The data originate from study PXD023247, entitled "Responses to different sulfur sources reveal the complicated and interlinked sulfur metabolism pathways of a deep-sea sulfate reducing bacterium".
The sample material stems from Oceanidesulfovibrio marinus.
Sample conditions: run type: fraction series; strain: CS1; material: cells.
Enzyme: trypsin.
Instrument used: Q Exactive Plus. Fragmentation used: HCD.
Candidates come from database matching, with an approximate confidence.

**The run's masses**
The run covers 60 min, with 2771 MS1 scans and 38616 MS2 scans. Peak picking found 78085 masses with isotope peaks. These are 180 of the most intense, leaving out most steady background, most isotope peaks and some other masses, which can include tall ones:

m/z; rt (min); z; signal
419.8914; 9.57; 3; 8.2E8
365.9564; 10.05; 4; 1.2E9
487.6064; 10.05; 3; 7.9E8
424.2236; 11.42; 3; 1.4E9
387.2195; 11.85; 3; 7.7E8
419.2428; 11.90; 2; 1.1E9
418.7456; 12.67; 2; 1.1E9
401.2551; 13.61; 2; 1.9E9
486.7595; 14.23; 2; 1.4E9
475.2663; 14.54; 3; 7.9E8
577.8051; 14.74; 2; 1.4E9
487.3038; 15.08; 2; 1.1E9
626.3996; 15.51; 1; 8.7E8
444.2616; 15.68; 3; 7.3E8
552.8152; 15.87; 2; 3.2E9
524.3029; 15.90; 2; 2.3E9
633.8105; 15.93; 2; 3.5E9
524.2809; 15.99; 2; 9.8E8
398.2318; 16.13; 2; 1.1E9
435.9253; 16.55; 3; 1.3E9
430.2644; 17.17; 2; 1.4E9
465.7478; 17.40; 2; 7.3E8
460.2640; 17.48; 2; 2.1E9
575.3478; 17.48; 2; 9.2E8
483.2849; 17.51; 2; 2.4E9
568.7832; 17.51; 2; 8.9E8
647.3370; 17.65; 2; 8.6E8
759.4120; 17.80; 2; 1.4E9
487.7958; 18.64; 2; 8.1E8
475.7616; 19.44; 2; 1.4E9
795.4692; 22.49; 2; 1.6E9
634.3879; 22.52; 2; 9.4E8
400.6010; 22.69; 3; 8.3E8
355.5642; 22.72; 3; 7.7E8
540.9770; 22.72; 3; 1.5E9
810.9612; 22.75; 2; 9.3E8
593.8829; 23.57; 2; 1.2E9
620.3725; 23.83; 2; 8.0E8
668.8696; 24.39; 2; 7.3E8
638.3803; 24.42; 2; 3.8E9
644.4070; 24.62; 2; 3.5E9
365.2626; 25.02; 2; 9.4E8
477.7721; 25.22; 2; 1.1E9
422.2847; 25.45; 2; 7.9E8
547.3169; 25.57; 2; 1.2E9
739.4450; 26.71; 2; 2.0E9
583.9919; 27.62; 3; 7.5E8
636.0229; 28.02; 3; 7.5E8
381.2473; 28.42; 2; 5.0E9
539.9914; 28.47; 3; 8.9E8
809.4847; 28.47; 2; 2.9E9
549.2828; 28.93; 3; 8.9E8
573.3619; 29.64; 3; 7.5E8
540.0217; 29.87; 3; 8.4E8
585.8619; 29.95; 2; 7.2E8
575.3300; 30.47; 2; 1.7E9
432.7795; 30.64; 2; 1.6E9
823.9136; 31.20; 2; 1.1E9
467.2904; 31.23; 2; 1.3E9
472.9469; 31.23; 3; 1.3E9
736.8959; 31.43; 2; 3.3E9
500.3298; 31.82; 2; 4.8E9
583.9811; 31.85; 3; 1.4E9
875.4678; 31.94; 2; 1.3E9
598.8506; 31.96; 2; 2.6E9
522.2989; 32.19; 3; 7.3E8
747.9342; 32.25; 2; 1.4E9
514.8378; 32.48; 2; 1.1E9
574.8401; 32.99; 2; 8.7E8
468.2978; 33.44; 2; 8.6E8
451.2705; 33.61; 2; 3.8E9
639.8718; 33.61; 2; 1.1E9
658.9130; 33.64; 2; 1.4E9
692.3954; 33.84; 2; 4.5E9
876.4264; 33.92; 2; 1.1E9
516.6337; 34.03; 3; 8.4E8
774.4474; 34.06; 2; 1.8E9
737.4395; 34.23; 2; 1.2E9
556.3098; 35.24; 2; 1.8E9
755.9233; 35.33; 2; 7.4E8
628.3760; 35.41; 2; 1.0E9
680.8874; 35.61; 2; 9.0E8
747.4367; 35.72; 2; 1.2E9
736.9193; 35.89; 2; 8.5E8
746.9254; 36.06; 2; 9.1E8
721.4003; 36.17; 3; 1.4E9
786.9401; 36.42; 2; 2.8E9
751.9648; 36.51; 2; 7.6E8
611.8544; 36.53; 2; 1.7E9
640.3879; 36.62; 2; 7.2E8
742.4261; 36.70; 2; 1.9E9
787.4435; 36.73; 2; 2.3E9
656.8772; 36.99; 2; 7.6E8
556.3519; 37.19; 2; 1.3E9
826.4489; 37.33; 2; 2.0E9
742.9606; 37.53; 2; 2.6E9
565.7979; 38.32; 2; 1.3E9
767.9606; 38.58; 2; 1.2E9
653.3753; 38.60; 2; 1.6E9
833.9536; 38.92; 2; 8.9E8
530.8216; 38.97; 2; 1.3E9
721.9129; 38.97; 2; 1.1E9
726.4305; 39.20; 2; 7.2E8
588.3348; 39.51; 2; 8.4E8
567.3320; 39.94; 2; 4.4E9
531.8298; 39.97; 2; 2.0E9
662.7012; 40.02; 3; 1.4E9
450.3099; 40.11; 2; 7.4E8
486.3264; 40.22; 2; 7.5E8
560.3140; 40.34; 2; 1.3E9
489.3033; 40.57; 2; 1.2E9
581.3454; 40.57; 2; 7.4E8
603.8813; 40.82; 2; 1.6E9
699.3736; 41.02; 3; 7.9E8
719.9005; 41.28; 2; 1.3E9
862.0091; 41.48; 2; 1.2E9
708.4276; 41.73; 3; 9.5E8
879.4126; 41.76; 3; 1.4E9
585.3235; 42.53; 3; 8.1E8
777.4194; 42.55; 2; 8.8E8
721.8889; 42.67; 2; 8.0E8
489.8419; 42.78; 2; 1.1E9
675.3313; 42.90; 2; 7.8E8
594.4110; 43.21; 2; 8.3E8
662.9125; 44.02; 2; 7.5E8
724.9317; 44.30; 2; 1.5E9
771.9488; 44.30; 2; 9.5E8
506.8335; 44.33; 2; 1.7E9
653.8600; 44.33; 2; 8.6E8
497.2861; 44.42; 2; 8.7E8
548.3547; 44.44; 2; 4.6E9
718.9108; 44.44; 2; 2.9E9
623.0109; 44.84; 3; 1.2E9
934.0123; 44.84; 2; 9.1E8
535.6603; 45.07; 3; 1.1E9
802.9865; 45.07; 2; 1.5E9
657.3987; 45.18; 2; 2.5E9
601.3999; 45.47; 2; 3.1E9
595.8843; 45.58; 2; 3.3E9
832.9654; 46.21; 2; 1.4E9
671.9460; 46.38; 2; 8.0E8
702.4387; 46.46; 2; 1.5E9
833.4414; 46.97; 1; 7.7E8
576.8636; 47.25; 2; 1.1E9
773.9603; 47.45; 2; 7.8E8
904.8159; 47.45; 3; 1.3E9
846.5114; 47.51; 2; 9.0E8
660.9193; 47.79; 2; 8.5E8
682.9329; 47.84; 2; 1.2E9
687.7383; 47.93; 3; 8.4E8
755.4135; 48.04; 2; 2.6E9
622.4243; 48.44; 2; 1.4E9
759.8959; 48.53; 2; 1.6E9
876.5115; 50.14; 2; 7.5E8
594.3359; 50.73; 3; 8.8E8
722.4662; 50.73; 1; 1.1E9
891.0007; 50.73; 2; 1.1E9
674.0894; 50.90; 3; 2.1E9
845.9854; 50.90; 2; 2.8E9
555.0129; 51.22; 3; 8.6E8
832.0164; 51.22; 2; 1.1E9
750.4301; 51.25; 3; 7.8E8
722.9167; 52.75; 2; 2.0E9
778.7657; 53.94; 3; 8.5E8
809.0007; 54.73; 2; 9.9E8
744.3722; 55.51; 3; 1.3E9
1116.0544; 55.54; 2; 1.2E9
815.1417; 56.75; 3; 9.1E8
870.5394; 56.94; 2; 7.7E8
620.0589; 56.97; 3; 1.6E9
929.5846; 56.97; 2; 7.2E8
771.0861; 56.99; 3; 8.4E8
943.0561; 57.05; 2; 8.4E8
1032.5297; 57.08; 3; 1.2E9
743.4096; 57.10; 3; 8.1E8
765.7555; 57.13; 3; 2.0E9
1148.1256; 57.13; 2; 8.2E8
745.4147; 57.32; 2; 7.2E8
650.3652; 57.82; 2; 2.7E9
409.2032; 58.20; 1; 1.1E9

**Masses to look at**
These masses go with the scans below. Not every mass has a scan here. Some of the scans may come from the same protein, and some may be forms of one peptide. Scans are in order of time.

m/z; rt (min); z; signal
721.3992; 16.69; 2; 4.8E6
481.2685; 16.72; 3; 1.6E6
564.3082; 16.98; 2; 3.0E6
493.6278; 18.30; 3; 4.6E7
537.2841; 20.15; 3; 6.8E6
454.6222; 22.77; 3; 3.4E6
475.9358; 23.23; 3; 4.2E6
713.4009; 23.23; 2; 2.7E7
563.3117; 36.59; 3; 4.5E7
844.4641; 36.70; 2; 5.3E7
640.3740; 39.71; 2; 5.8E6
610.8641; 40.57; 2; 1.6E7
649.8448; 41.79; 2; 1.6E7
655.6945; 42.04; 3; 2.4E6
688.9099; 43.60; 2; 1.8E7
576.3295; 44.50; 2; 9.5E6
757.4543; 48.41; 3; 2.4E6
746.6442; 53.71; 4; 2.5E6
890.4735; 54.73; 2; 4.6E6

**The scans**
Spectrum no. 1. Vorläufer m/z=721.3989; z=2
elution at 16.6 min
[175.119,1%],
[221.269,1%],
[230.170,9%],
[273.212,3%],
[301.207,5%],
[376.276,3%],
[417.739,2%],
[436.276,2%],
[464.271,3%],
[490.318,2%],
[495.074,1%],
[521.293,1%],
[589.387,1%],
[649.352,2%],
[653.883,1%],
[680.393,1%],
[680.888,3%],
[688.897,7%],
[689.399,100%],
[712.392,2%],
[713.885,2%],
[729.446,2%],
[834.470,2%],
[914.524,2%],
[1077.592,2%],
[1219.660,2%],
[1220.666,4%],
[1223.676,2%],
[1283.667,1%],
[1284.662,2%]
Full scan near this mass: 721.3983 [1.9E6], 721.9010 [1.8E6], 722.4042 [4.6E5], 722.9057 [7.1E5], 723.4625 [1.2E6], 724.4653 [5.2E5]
Peptide: (+229.16)-AYGQGM(+15.99)VNK(+229.16), 0.90
From: Oxidoreductase (DQK91_10765, A0A6P1ZH03)
Fragment assignments: 376.276 y1, 490.318 y2, 589.387 y3, 301.207 b1, 464.271 b2, 521.293 b3, 649.352 b4, 729.446 y5-CH4SO, 914.524 y7-CH4SO, 1077.592 y8-CH4SO, 273.212 a1, 436.276 a2, 689.399 parent-CH4SO++, 712.392 parent-H2O++, 230.170 cleaved tag

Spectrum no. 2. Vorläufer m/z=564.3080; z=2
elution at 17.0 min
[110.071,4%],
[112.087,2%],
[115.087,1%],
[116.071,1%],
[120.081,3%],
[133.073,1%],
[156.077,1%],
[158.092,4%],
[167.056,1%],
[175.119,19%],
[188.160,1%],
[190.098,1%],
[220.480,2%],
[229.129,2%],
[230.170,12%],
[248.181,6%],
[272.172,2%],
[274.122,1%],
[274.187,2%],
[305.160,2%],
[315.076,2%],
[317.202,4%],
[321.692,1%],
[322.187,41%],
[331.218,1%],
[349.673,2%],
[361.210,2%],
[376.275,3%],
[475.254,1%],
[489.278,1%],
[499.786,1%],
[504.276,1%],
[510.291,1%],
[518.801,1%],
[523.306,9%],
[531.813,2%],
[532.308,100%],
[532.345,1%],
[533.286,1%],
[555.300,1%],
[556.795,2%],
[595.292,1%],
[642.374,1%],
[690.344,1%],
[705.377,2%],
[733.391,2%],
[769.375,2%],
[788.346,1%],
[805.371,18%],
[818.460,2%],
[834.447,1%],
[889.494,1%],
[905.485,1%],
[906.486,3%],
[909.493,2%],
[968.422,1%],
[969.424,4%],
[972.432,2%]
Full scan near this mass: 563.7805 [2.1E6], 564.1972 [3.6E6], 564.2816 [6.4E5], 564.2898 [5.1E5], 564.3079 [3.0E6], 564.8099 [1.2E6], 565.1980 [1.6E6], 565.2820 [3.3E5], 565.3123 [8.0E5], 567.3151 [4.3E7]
Peptide: (+229.16)-TGYM(+15.99)AIAR, 0.90
From: Oxidoreductase (DQK91_10765, A0A6P1ZH03)
Fragment assignments: 175.119 y1, 331.218 b1, 769.375 b5, 158.092 y1-NH3, 229.129 y2-NH3, 533.286 b3-H2O, 705.377 b5-CH4SO, 818.460 b6-CH4SO, 889.494 b7-CH4SO, 523.306 a3, 532.308 parent-CH4SO++, 555.300 parent-H2O++, 112.087 imm(R-NH3), 230.170 cleaved tag

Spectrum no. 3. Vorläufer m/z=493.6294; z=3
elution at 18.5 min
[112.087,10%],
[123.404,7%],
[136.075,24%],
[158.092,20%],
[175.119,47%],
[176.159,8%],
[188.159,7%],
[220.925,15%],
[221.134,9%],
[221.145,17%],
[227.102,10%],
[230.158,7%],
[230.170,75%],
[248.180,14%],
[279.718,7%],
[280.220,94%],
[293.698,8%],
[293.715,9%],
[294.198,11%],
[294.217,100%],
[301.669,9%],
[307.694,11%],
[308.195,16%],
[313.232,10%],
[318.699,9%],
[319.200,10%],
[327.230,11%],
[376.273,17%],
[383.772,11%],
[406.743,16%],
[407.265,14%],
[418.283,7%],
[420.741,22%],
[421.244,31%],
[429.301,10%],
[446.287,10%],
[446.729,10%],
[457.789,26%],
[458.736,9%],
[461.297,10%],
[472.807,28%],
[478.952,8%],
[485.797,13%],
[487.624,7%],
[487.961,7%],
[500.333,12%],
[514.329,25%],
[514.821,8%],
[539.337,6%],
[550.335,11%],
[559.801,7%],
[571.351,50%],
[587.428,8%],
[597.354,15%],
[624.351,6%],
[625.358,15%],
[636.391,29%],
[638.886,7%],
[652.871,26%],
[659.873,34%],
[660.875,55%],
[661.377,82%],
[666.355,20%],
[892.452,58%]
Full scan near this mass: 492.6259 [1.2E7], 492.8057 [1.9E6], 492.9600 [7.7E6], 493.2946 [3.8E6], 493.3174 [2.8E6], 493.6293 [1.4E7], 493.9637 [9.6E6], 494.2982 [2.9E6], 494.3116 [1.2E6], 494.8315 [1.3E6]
Peptide: (+229.16)-K(+229.16)PETINYR, 0.99
From: DNA-directed RNA polymerase subunit beta' (rpoC, A0A6P1ZI03)
Fragment assignments: 175.119 y1, 666.355 y5, 892.452 y7, 446.729 y7++, 587.428 b1, 294.217 b1++, 407.265 b3++, 457.789 b4++, 514.329 b5++, 571.351 b6++, 158.092 y1-NH3, 487.624 parent-H2O+++, 112.087 imm(R-NH3), 136.075 imm(Y), 230.170 cleaved tag, 487.961 parent-H2O+++ 13C

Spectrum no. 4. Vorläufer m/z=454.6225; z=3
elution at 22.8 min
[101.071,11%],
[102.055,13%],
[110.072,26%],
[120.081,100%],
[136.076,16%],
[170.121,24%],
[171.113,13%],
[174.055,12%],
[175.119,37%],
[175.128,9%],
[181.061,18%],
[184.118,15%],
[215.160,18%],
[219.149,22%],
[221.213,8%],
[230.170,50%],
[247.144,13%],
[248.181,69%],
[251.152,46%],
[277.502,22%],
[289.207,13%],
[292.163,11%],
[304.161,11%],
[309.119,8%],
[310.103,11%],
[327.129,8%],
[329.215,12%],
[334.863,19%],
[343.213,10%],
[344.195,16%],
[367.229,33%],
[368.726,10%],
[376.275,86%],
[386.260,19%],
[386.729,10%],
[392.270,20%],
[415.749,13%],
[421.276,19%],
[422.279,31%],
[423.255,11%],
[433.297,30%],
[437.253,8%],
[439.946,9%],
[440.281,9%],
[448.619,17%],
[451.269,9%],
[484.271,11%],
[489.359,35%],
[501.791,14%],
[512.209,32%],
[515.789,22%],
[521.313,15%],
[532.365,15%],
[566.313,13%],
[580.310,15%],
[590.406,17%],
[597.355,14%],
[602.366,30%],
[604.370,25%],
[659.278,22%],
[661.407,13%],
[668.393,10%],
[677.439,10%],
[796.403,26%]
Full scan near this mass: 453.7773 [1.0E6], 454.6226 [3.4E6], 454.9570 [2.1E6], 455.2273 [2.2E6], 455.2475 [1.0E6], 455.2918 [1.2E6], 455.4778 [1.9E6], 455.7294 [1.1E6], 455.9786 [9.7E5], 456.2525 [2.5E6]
Peptide: (+229.16)-RDLASTIK(+229.16), 0.99
From: DNA-directed RNA polymerase subunit beta' (rpoC, A0A6P1ZI03)
Fragment assignments: 376.275 y1, 489.359 y2, 590.406 y3, 677.439 y4, 251.152 b2++, 343.213 b4++, 386.729 b5++, 437.253 b6++, 422.279 y6-H2O++, 484.271 b2-NH3, 597.355 b3-NH3, 668.393 b4-NH3, 448.619 parent-H2O+++, 230.170 cleaved tag

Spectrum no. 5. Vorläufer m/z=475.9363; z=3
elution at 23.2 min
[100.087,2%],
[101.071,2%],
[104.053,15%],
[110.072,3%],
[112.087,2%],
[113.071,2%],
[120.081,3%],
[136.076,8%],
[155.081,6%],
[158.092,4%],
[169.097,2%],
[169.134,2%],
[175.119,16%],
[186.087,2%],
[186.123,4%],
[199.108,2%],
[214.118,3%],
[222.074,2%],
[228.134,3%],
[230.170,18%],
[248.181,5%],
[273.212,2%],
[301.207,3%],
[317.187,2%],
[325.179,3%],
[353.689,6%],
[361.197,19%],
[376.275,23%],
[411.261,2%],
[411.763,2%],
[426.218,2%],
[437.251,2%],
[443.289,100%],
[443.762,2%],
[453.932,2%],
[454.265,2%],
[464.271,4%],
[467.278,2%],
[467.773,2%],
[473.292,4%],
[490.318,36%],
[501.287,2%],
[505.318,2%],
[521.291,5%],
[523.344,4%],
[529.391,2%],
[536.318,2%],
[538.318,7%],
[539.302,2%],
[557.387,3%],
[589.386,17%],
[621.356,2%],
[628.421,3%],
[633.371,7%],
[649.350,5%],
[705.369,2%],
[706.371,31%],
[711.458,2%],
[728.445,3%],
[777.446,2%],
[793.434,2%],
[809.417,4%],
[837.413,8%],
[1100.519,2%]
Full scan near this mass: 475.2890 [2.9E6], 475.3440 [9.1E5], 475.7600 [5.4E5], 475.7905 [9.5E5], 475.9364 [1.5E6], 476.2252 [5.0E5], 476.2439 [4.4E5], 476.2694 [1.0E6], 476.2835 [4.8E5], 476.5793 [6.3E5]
Against scan 1, the neutral mass is about 16.00 Da lighter. Recurring here: that scan's b1, b2, b3, b4, y1, y2 and y3.
Peptide: (+229.16)-AYGQGMVNK(+229.16), 0.99
From: Oxidoreductase (DQK91_10765, A0A6P1ZH03)
Fragment assignments: 376.275 y1, 490.318 y2, 589.386 y3, 777.446 y5, 301.207 b1, 464.271 b2, 521.291 b3, 649.350 b4, 706.371 b5, 837.413 b6, 473.292 y2-NH3, 273.212 a1, 621.356 a4, 809.417 a6, 101.071 imm(Q), 104.053 imm(M), 136.076 imm(Y), 230.170 cleaved tag

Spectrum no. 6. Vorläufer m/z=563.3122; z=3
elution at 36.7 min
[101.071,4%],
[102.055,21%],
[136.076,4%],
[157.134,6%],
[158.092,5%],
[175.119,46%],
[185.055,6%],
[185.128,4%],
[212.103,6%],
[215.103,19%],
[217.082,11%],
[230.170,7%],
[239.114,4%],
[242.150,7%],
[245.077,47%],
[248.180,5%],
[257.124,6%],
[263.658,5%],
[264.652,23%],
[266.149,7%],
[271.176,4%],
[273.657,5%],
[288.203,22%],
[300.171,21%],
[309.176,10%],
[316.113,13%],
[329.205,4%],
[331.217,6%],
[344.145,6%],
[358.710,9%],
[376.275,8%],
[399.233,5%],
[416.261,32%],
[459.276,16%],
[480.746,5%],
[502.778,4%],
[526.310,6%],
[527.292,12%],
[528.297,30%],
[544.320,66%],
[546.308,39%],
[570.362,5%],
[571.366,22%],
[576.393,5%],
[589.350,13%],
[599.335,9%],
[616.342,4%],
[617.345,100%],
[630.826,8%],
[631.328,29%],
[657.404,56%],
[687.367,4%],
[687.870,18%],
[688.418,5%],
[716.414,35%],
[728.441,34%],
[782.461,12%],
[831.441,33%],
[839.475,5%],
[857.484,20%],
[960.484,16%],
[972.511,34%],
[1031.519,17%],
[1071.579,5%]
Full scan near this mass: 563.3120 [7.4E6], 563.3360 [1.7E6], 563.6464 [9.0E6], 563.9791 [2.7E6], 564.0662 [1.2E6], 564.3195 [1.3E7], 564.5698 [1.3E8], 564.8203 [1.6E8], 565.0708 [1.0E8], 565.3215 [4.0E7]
Peptide: (+229.16)-TQSAVDEALQQIR, 0.99
From: Oxidoreductase (DQK91_10765, A0A6P1ZH03)
Fragment assignments: 175.119 y1, 288.203 y2, 416.261 y3, 544.320 y4, 657.404 y5, 329.205 y5++, 728.441 y6, 857.484 y7, 972.511 y8, 1071.579 y9, 331.217 b1, 459.276 b2, 546.308 b3, 617.345 b4, 716.414 b5, 831.441 b6, 960.484 b7, 1031.519 b8, 158.092 y1-NH3, 271.176 y2-NH3, 399.233 y3-NH3, 526.310 y4-H2O, 527.292 y4-NH3, 839.475 y7-H2O, 528.297 b3-H2O, 599.335 b4-H2O, 589.350 a4, 688.418 a5, 157.134 internal AL-CO, 185.128 internal AL, 215.103 internal VD, 217.082 internal DE-CO, 242.150 internal LQ, 245.077 internal DE, 257.124 internal QQ, 316.113 internal DEA, 344.145 internal VDE, 101.071 imm(Q), 102.055 imm(E), 230.170 cleaved tag

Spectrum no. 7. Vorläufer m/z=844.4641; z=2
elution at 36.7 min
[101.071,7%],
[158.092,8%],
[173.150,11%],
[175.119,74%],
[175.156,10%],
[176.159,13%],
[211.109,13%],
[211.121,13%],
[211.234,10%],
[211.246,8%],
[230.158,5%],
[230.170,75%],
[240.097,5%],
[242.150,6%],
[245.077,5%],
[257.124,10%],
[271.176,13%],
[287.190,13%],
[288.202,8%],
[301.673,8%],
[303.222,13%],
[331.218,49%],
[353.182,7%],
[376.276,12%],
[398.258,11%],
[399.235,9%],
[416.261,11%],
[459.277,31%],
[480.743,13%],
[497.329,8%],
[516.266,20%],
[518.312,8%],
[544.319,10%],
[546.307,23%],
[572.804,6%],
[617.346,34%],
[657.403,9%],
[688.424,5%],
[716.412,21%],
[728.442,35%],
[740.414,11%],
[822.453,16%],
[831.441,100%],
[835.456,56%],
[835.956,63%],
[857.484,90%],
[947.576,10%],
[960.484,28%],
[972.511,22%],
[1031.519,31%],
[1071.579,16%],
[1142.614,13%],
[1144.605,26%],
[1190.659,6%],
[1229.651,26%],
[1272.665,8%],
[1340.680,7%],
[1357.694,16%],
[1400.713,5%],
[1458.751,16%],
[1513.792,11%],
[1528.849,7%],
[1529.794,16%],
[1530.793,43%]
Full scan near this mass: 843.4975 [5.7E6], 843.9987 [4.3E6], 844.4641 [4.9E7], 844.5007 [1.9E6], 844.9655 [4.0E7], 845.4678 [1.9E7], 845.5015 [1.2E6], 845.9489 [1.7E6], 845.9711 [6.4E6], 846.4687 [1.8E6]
Same neutral mass as scan 6, in a different charge state and at about the same time. Recurring here: that scan's y2, y3, y4, y5, y6, y7, y8 and y9.
Peptide: (+229.16)-TQSAVDEALQQIR, 0.99
From: Oxidoreductase (DQK91_10765, A0A6P1ZH03)
Fragment assignments: 175.119 y1, 288.202 y2, 416.261 y3, 544.319 y4, 657.403 y5, 728.442 y6, 857.484 y7, 972.511 y8, 1071.579 y9, 1142.614 y10, 1229.651 y11, 1357.694 y12, 331.218 b1, 459.277 b2, 546.307 b3, 617.346 b4, 716.412 b5, 831.441 b6, 960.484 b7, 1031.519 b8, 1144.605 b9, 1272.665 b10, 1400.713 b11, 1513.792 b12, 158.092 y1-NH3, 271.176 y2-NH3, 399.235 y3-NH3, 1340.680 y12-NH3, 303.222 a1, 518.312 a3, 835.456 parent-H2O++, 835.956 parent-NH3++, 242.150 internal LQ, 245.077 internal DE, 257.124 internal QQ, 101.071 imm(Q), 230.170 cleaved tag

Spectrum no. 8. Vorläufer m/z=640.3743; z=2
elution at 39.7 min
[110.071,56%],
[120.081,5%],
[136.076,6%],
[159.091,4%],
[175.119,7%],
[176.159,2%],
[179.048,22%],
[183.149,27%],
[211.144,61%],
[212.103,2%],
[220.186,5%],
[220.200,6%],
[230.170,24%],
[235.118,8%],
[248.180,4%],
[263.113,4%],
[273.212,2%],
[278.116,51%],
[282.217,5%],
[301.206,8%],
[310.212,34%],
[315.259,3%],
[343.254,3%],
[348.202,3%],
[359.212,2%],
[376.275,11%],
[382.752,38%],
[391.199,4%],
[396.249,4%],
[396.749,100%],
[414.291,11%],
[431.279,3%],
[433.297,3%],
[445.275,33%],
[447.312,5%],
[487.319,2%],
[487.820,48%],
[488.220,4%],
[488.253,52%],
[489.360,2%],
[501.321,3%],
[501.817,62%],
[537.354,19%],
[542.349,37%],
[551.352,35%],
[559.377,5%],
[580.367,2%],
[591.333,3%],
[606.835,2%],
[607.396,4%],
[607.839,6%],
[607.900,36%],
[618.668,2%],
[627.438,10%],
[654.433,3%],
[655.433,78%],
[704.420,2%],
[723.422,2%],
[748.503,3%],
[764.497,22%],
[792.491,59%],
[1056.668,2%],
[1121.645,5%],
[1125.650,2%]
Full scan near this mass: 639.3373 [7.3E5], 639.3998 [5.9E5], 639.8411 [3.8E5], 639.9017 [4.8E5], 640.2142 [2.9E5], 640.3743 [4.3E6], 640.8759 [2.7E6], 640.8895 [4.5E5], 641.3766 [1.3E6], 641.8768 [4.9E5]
Peptide: (+229.16)-AIQLHPLVC(+57.02), 0.99
From: DNA-directed RNA polymerase subunit beta' (rpoC, A0A6P1ZI03)
Fragment assignments: 179.048 y1, 278.116 y2, 391.199 y3, 488.253 y4, 301.206 b1, 414.291 b2, 542.349 b3, 655.433 b4, 792.491 b5, 396.749 b5++, 445.275 b6++, 501.817 b7++, 551.352 b8++, 273.212 a1, 627.438 a4, 764.497 a5, 183.149 internal PL-CO, 211.144 internal PL, 235.118 internal HP, 310.212 internal PLV, 348.202 internal LHP, 110.071 imm(H), 230.170 cleaved tag

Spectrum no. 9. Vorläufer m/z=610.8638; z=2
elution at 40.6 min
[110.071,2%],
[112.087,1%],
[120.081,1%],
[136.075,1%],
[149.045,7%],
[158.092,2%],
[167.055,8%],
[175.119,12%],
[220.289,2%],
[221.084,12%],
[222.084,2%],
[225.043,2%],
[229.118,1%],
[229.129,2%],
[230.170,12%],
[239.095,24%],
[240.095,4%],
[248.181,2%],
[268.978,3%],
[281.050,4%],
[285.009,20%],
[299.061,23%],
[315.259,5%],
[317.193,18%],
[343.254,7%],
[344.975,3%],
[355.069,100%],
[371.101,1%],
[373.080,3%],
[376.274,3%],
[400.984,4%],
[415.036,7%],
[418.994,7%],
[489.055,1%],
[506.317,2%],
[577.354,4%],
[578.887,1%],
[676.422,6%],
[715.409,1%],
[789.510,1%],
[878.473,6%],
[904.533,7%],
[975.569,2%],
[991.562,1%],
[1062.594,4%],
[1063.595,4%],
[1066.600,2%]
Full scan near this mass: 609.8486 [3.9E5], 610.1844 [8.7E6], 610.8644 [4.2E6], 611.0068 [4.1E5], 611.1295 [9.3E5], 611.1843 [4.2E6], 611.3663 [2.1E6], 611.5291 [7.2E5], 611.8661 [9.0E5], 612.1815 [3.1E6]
Peptide: (+229.16)-IYAVIDAAR, 0.99
From: CheW-like domain-containing protein (E8L03_09120, A0ABX6NET8)
Fragment assignments: 175.119 y1, 317.193 y3, 715.409 y7, 878.473 y8, 343.254 b1, 506.317 b2, 577.354 b3, 676.422 b4, 789.510 b5, 904.533 b6, 975.569 b7, 158.092 y1-NH3, 229.129 y2-NH3, 315.259 a1, 112.087 imm(R-NH3), 136.075 imm(Y), 230.170 cleaved tag

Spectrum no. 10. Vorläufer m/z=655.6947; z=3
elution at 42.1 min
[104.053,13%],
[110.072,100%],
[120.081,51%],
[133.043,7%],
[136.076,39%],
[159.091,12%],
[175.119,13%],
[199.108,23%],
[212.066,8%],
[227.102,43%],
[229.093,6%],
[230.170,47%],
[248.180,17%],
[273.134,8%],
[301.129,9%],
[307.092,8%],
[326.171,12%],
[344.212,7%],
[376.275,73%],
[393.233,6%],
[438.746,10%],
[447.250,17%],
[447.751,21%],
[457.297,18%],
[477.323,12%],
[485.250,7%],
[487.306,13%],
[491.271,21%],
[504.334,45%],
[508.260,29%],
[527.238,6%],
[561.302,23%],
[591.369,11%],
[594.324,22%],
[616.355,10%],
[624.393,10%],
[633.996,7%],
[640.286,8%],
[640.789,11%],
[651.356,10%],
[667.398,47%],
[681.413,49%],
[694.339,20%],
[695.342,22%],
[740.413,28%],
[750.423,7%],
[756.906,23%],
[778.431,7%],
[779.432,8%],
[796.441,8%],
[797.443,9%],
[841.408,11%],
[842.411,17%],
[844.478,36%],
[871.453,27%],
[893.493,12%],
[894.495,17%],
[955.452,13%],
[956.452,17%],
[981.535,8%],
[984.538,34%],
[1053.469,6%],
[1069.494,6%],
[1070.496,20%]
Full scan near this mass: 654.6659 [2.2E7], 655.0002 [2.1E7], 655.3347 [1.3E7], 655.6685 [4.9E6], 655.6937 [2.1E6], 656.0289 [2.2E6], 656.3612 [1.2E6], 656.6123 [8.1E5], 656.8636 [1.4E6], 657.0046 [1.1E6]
Peptide: (+229.16)-NIPADMIHYGFTK(+229.16), 0.99
From: Oxidoreductase (DQK91_10765, A0A6P1ZH03)
Fragment assignments: 376.275 y1, 477.323 y2, 624.393 y3, 681.413 y4, 844.478 y5, 981.535 y6, 491.271 y6++, 344.212 b1, 457.297 b2, 740.413 b5, 871.453 b6, 984.538 b7, 561.302 b8++, 273.134 internal HY-CO, 301.129 internal HY, 104.053 imm(M), 110.072 imm(H), 120.081 imm(F), 136.076 imm(Y), 230.170 cleaved tag

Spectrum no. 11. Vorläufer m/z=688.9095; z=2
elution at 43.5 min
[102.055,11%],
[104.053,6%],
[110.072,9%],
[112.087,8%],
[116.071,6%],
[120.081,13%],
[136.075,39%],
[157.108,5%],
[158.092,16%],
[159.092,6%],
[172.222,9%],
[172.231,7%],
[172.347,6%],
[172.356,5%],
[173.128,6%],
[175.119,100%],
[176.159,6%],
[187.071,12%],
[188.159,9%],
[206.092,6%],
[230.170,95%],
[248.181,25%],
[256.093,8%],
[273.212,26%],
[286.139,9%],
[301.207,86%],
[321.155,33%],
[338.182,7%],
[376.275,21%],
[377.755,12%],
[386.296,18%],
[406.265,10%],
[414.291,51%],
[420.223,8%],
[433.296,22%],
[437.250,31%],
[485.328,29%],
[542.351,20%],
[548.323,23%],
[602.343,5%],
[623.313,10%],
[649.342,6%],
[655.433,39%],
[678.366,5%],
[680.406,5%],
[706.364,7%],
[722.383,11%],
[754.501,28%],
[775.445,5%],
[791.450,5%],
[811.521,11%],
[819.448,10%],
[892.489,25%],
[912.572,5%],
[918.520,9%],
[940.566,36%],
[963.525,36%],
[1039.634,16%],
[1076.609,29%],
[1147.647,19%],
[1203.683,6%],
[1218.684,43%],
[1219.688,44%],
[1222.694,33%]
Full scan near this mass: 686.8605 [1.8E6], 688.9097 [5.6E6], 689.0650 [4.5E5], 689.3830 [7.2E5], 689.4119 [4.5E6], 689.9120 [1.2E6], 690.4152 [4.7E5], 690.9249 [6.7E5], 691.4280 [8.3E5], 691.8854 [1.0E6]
Peptide: (+229.16)-AIAGLVGEVYR, 0.99
From: DNA-directed RNA polymerase subunit beta' (rpoC, A0A6P1ZI03)
Fragment assignments: 175.119 y1, 338.182 y2, 437.250 y3, 623.313 y5, 722.383 y6, 892.489 y8, 963.525 y9, 1076.609 y10, 301.207 b1, 414.291 b2, 485.328 b3, 542.351 b4, 655.433 b5, 754.501 b6, 811.521 b7, 940.566 b8, 1039.634 b9, 157.108 y1-H2O, 158.092 y1-NH3, 321.155 y2-NH3, 420.223 y3-NH3, 273.212 a1, 386.296 a2, 912.572 a8, 187.071 internal GE, 286.139 internal VGE, 102.055 imm(E), 112.087 imm(R-NH3), 136.075 imm(Y), 230.170 cleaved tag

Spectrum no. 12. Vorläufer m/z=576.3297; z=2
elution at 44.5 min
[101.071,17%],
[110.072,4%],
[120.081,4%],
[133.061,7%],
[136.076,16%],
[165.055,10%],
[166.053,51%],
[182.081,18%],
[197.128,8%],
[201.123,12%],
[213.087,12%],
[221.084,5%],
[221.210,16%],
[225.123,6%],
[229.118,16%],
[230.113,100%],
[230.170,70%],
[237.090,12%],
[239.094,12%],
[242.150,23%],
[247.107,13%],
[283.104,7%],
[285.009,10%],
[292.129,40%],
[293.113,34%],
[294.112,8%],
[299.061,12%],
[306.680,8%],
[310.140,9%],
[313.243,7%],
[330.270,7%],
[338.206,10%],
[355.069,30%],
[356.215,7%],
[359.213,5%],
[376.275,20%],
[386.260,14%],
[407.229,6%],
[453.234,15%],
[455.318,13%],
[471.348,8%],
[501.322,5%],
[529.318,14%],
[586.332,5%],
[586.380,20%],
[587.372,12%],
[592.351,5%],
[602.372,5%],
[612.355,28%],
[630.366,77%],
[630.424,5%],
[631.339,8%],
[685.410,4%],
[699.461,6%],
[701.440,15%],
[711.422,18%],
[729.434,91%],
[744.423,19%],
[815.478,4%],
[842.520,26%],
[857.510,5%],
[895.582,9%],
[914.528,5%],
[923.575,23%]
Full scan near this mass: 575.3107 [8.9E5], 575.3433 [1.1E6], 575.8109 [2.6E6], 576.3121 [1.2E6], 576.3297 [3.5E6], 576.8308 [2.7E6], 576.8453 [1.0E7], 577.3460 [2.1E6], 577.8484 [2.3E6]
Peptide: (+229.16)-EGLTVLQY, 0.99
From: DNA-directed RNA polymerase subunit beta' (rpoC, A0A6P1ZI03)
Fragment assignments: 182.081 y1, 310.140 y2, 359.213 b1, 529.318 b3, 630.366 b4, 729.434 b5, 842.520 b6, 292.129 y2-H2O, 293.113 y2-NH3, 612.355 b4-H2O, 711.422 b5-H2O, 501.322 a3, 602.372 a4, 701.440 a5, 101.071 imm(Q), 136.076 imm(Y), 230.170 cleaved tag

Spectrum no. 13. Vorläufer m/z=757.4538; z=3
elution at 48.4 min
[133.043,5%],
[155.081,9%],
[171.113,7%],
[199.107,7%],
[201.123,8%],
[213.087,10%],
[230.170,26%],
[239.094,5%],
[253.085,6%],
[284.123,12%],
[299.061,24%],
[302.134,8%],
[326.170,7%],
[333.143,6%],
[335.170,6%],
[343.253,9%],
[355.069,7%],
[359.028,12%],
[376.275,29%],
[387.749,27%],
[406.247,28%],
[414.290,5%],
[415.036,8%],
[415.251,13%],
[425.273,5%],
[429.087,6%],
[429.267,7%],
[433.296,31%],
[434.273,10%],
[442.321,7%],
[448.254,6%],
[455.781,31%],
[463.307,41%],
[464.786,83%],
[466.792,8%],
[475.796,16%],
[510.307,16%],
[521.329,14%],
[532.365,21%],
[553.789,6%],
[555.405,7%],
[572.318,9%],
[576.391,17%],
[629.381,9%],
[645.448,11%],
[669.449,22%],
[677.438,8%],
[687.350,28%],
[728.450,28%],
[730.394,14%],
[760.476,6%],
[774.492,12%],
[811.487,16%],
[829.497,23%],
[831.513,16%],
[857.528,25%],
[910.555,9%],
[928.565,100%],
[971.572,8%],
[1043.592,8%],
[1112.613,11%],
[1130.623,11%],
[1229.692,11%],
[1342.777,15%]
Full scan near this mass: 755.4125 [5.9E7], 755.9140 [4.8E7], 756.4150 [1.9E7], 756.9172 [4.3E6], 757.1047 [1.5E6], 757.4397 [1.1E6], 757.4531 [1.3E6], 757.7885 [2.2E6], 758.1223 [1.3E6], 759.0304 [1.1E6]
Peptide: (+229.16)-LAGTGVTVN(+0.98)SVLPGPTLSK(+229.16), 0.95
From: Oxidoreductase (DQK91_10765, A0A6P1ZH03)
Fragment assignments: 376.275 y1, 463.307 y2, 576.391 y3, 677.438 y4, 774.492 y5, 387.749 y5++, 831.513 y6, 464.786 y7++, 521.329 y8++, 343.253 b1, 414.290 b2, 629.381 b5, 728.450 b6, 829.497 b7, 928.565 b8, 1043.592 b9, 1130.623 b10, 1229.692 b11, 1342.777 b12, 455.781 y7-H2O++, 811.487 b7-H2O, 910.555 b8-H2O, 1112.613 b10-H2O, 155.081 internal PG, 171.113 internal PT-CO, 199.107 internal PT, 201.123 internal VT, 284.123 internal VN(+0.98)S-H2O, 302.134 internal VN(+0.98)S, 230.170 cleaved tag

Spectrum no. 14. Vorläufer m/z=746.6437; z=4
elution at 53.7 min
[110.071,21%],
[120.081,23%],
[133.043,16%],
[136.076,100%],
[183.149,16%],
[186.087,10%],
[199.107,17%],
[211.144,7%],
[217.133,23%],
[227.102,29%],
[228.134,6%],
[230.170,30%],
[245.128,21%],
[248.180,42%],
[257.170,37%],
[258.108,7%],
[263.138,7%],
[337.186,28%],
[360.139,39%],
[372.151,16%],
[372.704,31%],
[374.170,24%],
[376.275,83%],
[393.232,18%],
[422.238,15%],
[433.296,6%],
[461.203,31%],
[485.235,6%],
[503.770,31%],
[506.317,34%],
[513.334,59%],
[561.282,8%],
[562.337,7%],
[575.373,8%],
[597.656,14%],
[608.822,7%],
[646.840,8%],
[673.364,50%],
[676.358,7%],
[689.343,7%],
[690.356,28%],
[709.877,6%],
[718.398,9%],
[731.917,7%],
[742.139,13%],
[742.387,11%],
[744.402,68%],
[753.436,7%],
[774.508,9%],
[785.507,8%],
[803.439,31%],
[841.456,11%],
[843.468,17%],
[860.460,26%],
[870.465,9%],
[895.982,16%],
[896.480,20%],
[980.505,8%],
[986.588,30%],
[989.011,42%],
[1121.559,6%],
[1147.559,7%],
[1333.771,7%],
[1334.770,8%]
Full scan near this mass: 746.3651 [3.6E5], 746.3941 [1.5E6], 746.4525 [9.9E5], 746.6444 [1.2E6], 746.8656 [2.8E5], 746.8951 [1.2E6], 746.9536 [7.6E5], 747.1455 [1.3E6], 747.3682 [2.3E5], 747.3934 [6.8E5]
Peptide: unassigned

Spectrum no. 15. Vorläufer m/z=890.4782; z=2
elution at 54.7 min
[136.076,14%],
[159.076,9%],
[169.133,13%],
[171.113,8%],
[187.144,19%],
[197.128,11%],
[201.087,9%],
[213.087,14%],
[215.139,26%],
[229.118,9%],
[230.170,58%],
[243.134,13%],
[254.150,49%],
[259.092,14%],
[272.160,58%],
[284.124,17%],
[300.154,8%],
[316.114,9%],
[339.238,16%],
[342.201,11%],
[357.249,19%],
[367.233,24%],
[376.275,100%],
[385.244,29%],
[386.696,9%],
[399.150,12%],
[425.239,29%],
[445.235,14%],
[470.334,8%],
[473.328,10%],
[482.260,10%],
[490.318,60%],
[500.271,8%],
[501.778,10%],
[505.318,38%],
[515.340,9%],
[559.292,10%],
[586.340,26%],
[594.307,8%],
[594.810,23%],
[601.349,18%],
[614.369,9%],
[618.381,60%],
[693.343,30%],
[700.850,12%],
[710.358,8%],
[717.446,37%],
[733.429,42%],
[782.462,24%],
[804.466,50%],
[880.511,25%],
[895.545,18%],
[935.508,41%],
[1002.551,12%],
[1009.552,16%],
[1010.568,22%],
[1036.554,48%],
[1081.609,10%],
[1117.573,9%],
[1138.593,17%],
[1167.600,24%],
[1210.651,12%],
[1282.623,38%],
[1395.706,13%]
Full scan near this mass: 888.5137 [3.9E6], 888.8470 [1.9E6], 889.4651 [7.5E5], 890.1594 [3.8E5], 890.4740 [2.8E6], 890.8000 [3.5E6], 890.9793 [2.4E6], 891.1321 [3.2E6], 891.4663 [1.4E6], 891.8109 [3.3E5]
Peptide: IGTLLDMTMADLEK(+229.16), 0.99
From: DNA-directed RNA polymerase subunit beta' (rpoC, A0A6P1ZI03)
Fragment assignments: 376.275 y1, 505.318 y2, 733.429 y4, 804.466 y5, 935.508 y6, 1036.554 y7, 1167.600 y8, 1282.623 y9, 1395.706 y10, 171.113 b2, 272.160 b3, 385.244 b4, 254.150 b3-H2O, 367.233 b4-H2O, 357.249 a4, 300.154 internal ADL, 342.201 internal LLD, 230.170 cleaved tag

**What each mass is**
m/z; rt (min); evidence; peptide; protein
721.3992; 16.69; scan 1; (+229.16)-AYGQGM(+15.99)VNK(+229.16); Oxidoreductase (A0A6P1ZH03)
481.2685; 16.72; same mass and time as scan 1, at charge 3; (+229.16)-AYGQGM(+15.99)VNK(+229.16); Oxidoreductase (A0A6P1ZH03)
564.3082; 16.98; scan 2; (+229.16)-TGYM(+15.99)AIAR; Oxidoreductase (A0A6P1ZH03)
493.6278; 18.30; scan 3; (+229.16)-K(+229.16)PETINYR; rpoC
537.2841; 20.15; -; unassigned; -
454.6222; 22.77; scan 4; (+229.16)-RDLASTIK(+229.16); rpoC
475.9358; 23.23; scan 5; (+229.16)-AYGQGMVNK(+229.16); Oxidoreductase (A0A6P1ZH03)
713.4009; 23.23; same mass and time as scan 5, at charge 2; (+229.16)-AYGQGMVNK(+229.16); Oxidoreductase (A0A6P1ZH03)
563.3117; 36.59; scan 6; (+229.16)-TQSAVDEALQQIR; Oxidoreductase (A0A6P1ZH03)
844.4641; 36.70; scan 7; (+229.16)-TQSAVDEALQQIR; Oxidoreductase (A0A6P1ZH03)
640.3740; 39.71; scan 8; (+229.16)-AIQLHPLVC(+57.02); rpoC
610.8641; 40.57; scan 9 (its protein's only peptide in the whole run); (+229.16)-IYAVIDAAR; CheW-like domain-containing protein (A0ABX6NET8) (rests on one peptide)
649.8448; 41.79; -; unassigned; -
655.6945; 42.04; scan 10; (+229.16)-NIPADMIHYGFTK(+229.16); Oxidoreductase (A0A6P1ZH03)
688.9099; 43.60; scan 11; (+229.16)-AIAGLVGEVYR; rpoC
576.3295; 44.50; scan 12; (+229.16)-EGLTVLQY; rpoC
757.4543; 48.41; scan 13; (+229.16)-LAGTGVTVN(+0.98)SVLPGPTLSK(+229.16); Oxidoreductase (A0A6P1ZH03)
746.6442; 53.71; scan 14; unassigned; -
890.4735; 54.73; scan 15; IGTLLDMTMADLEK(+229.16); rpoC

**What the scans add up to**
- Scans 1, 2, 5, 6, 7, 10 and 13: 5 peptides of Oxidoreductase (DQK91_10765, A0A6P1ZH03). These scans cover residues 40-52, 123-131, 146-166 and 172-190 of its 263 residues.
- Scans 3, 4, 8, 11, 12 and 15: 6 peptides of DNA-directed RNA polymerase subunit beta' (rpoC, A0A6P1ZI03). These scans cover residues 45-52, 129-142, 394-401, 452-460, 593-603 and 759-766 of its 1384 residues.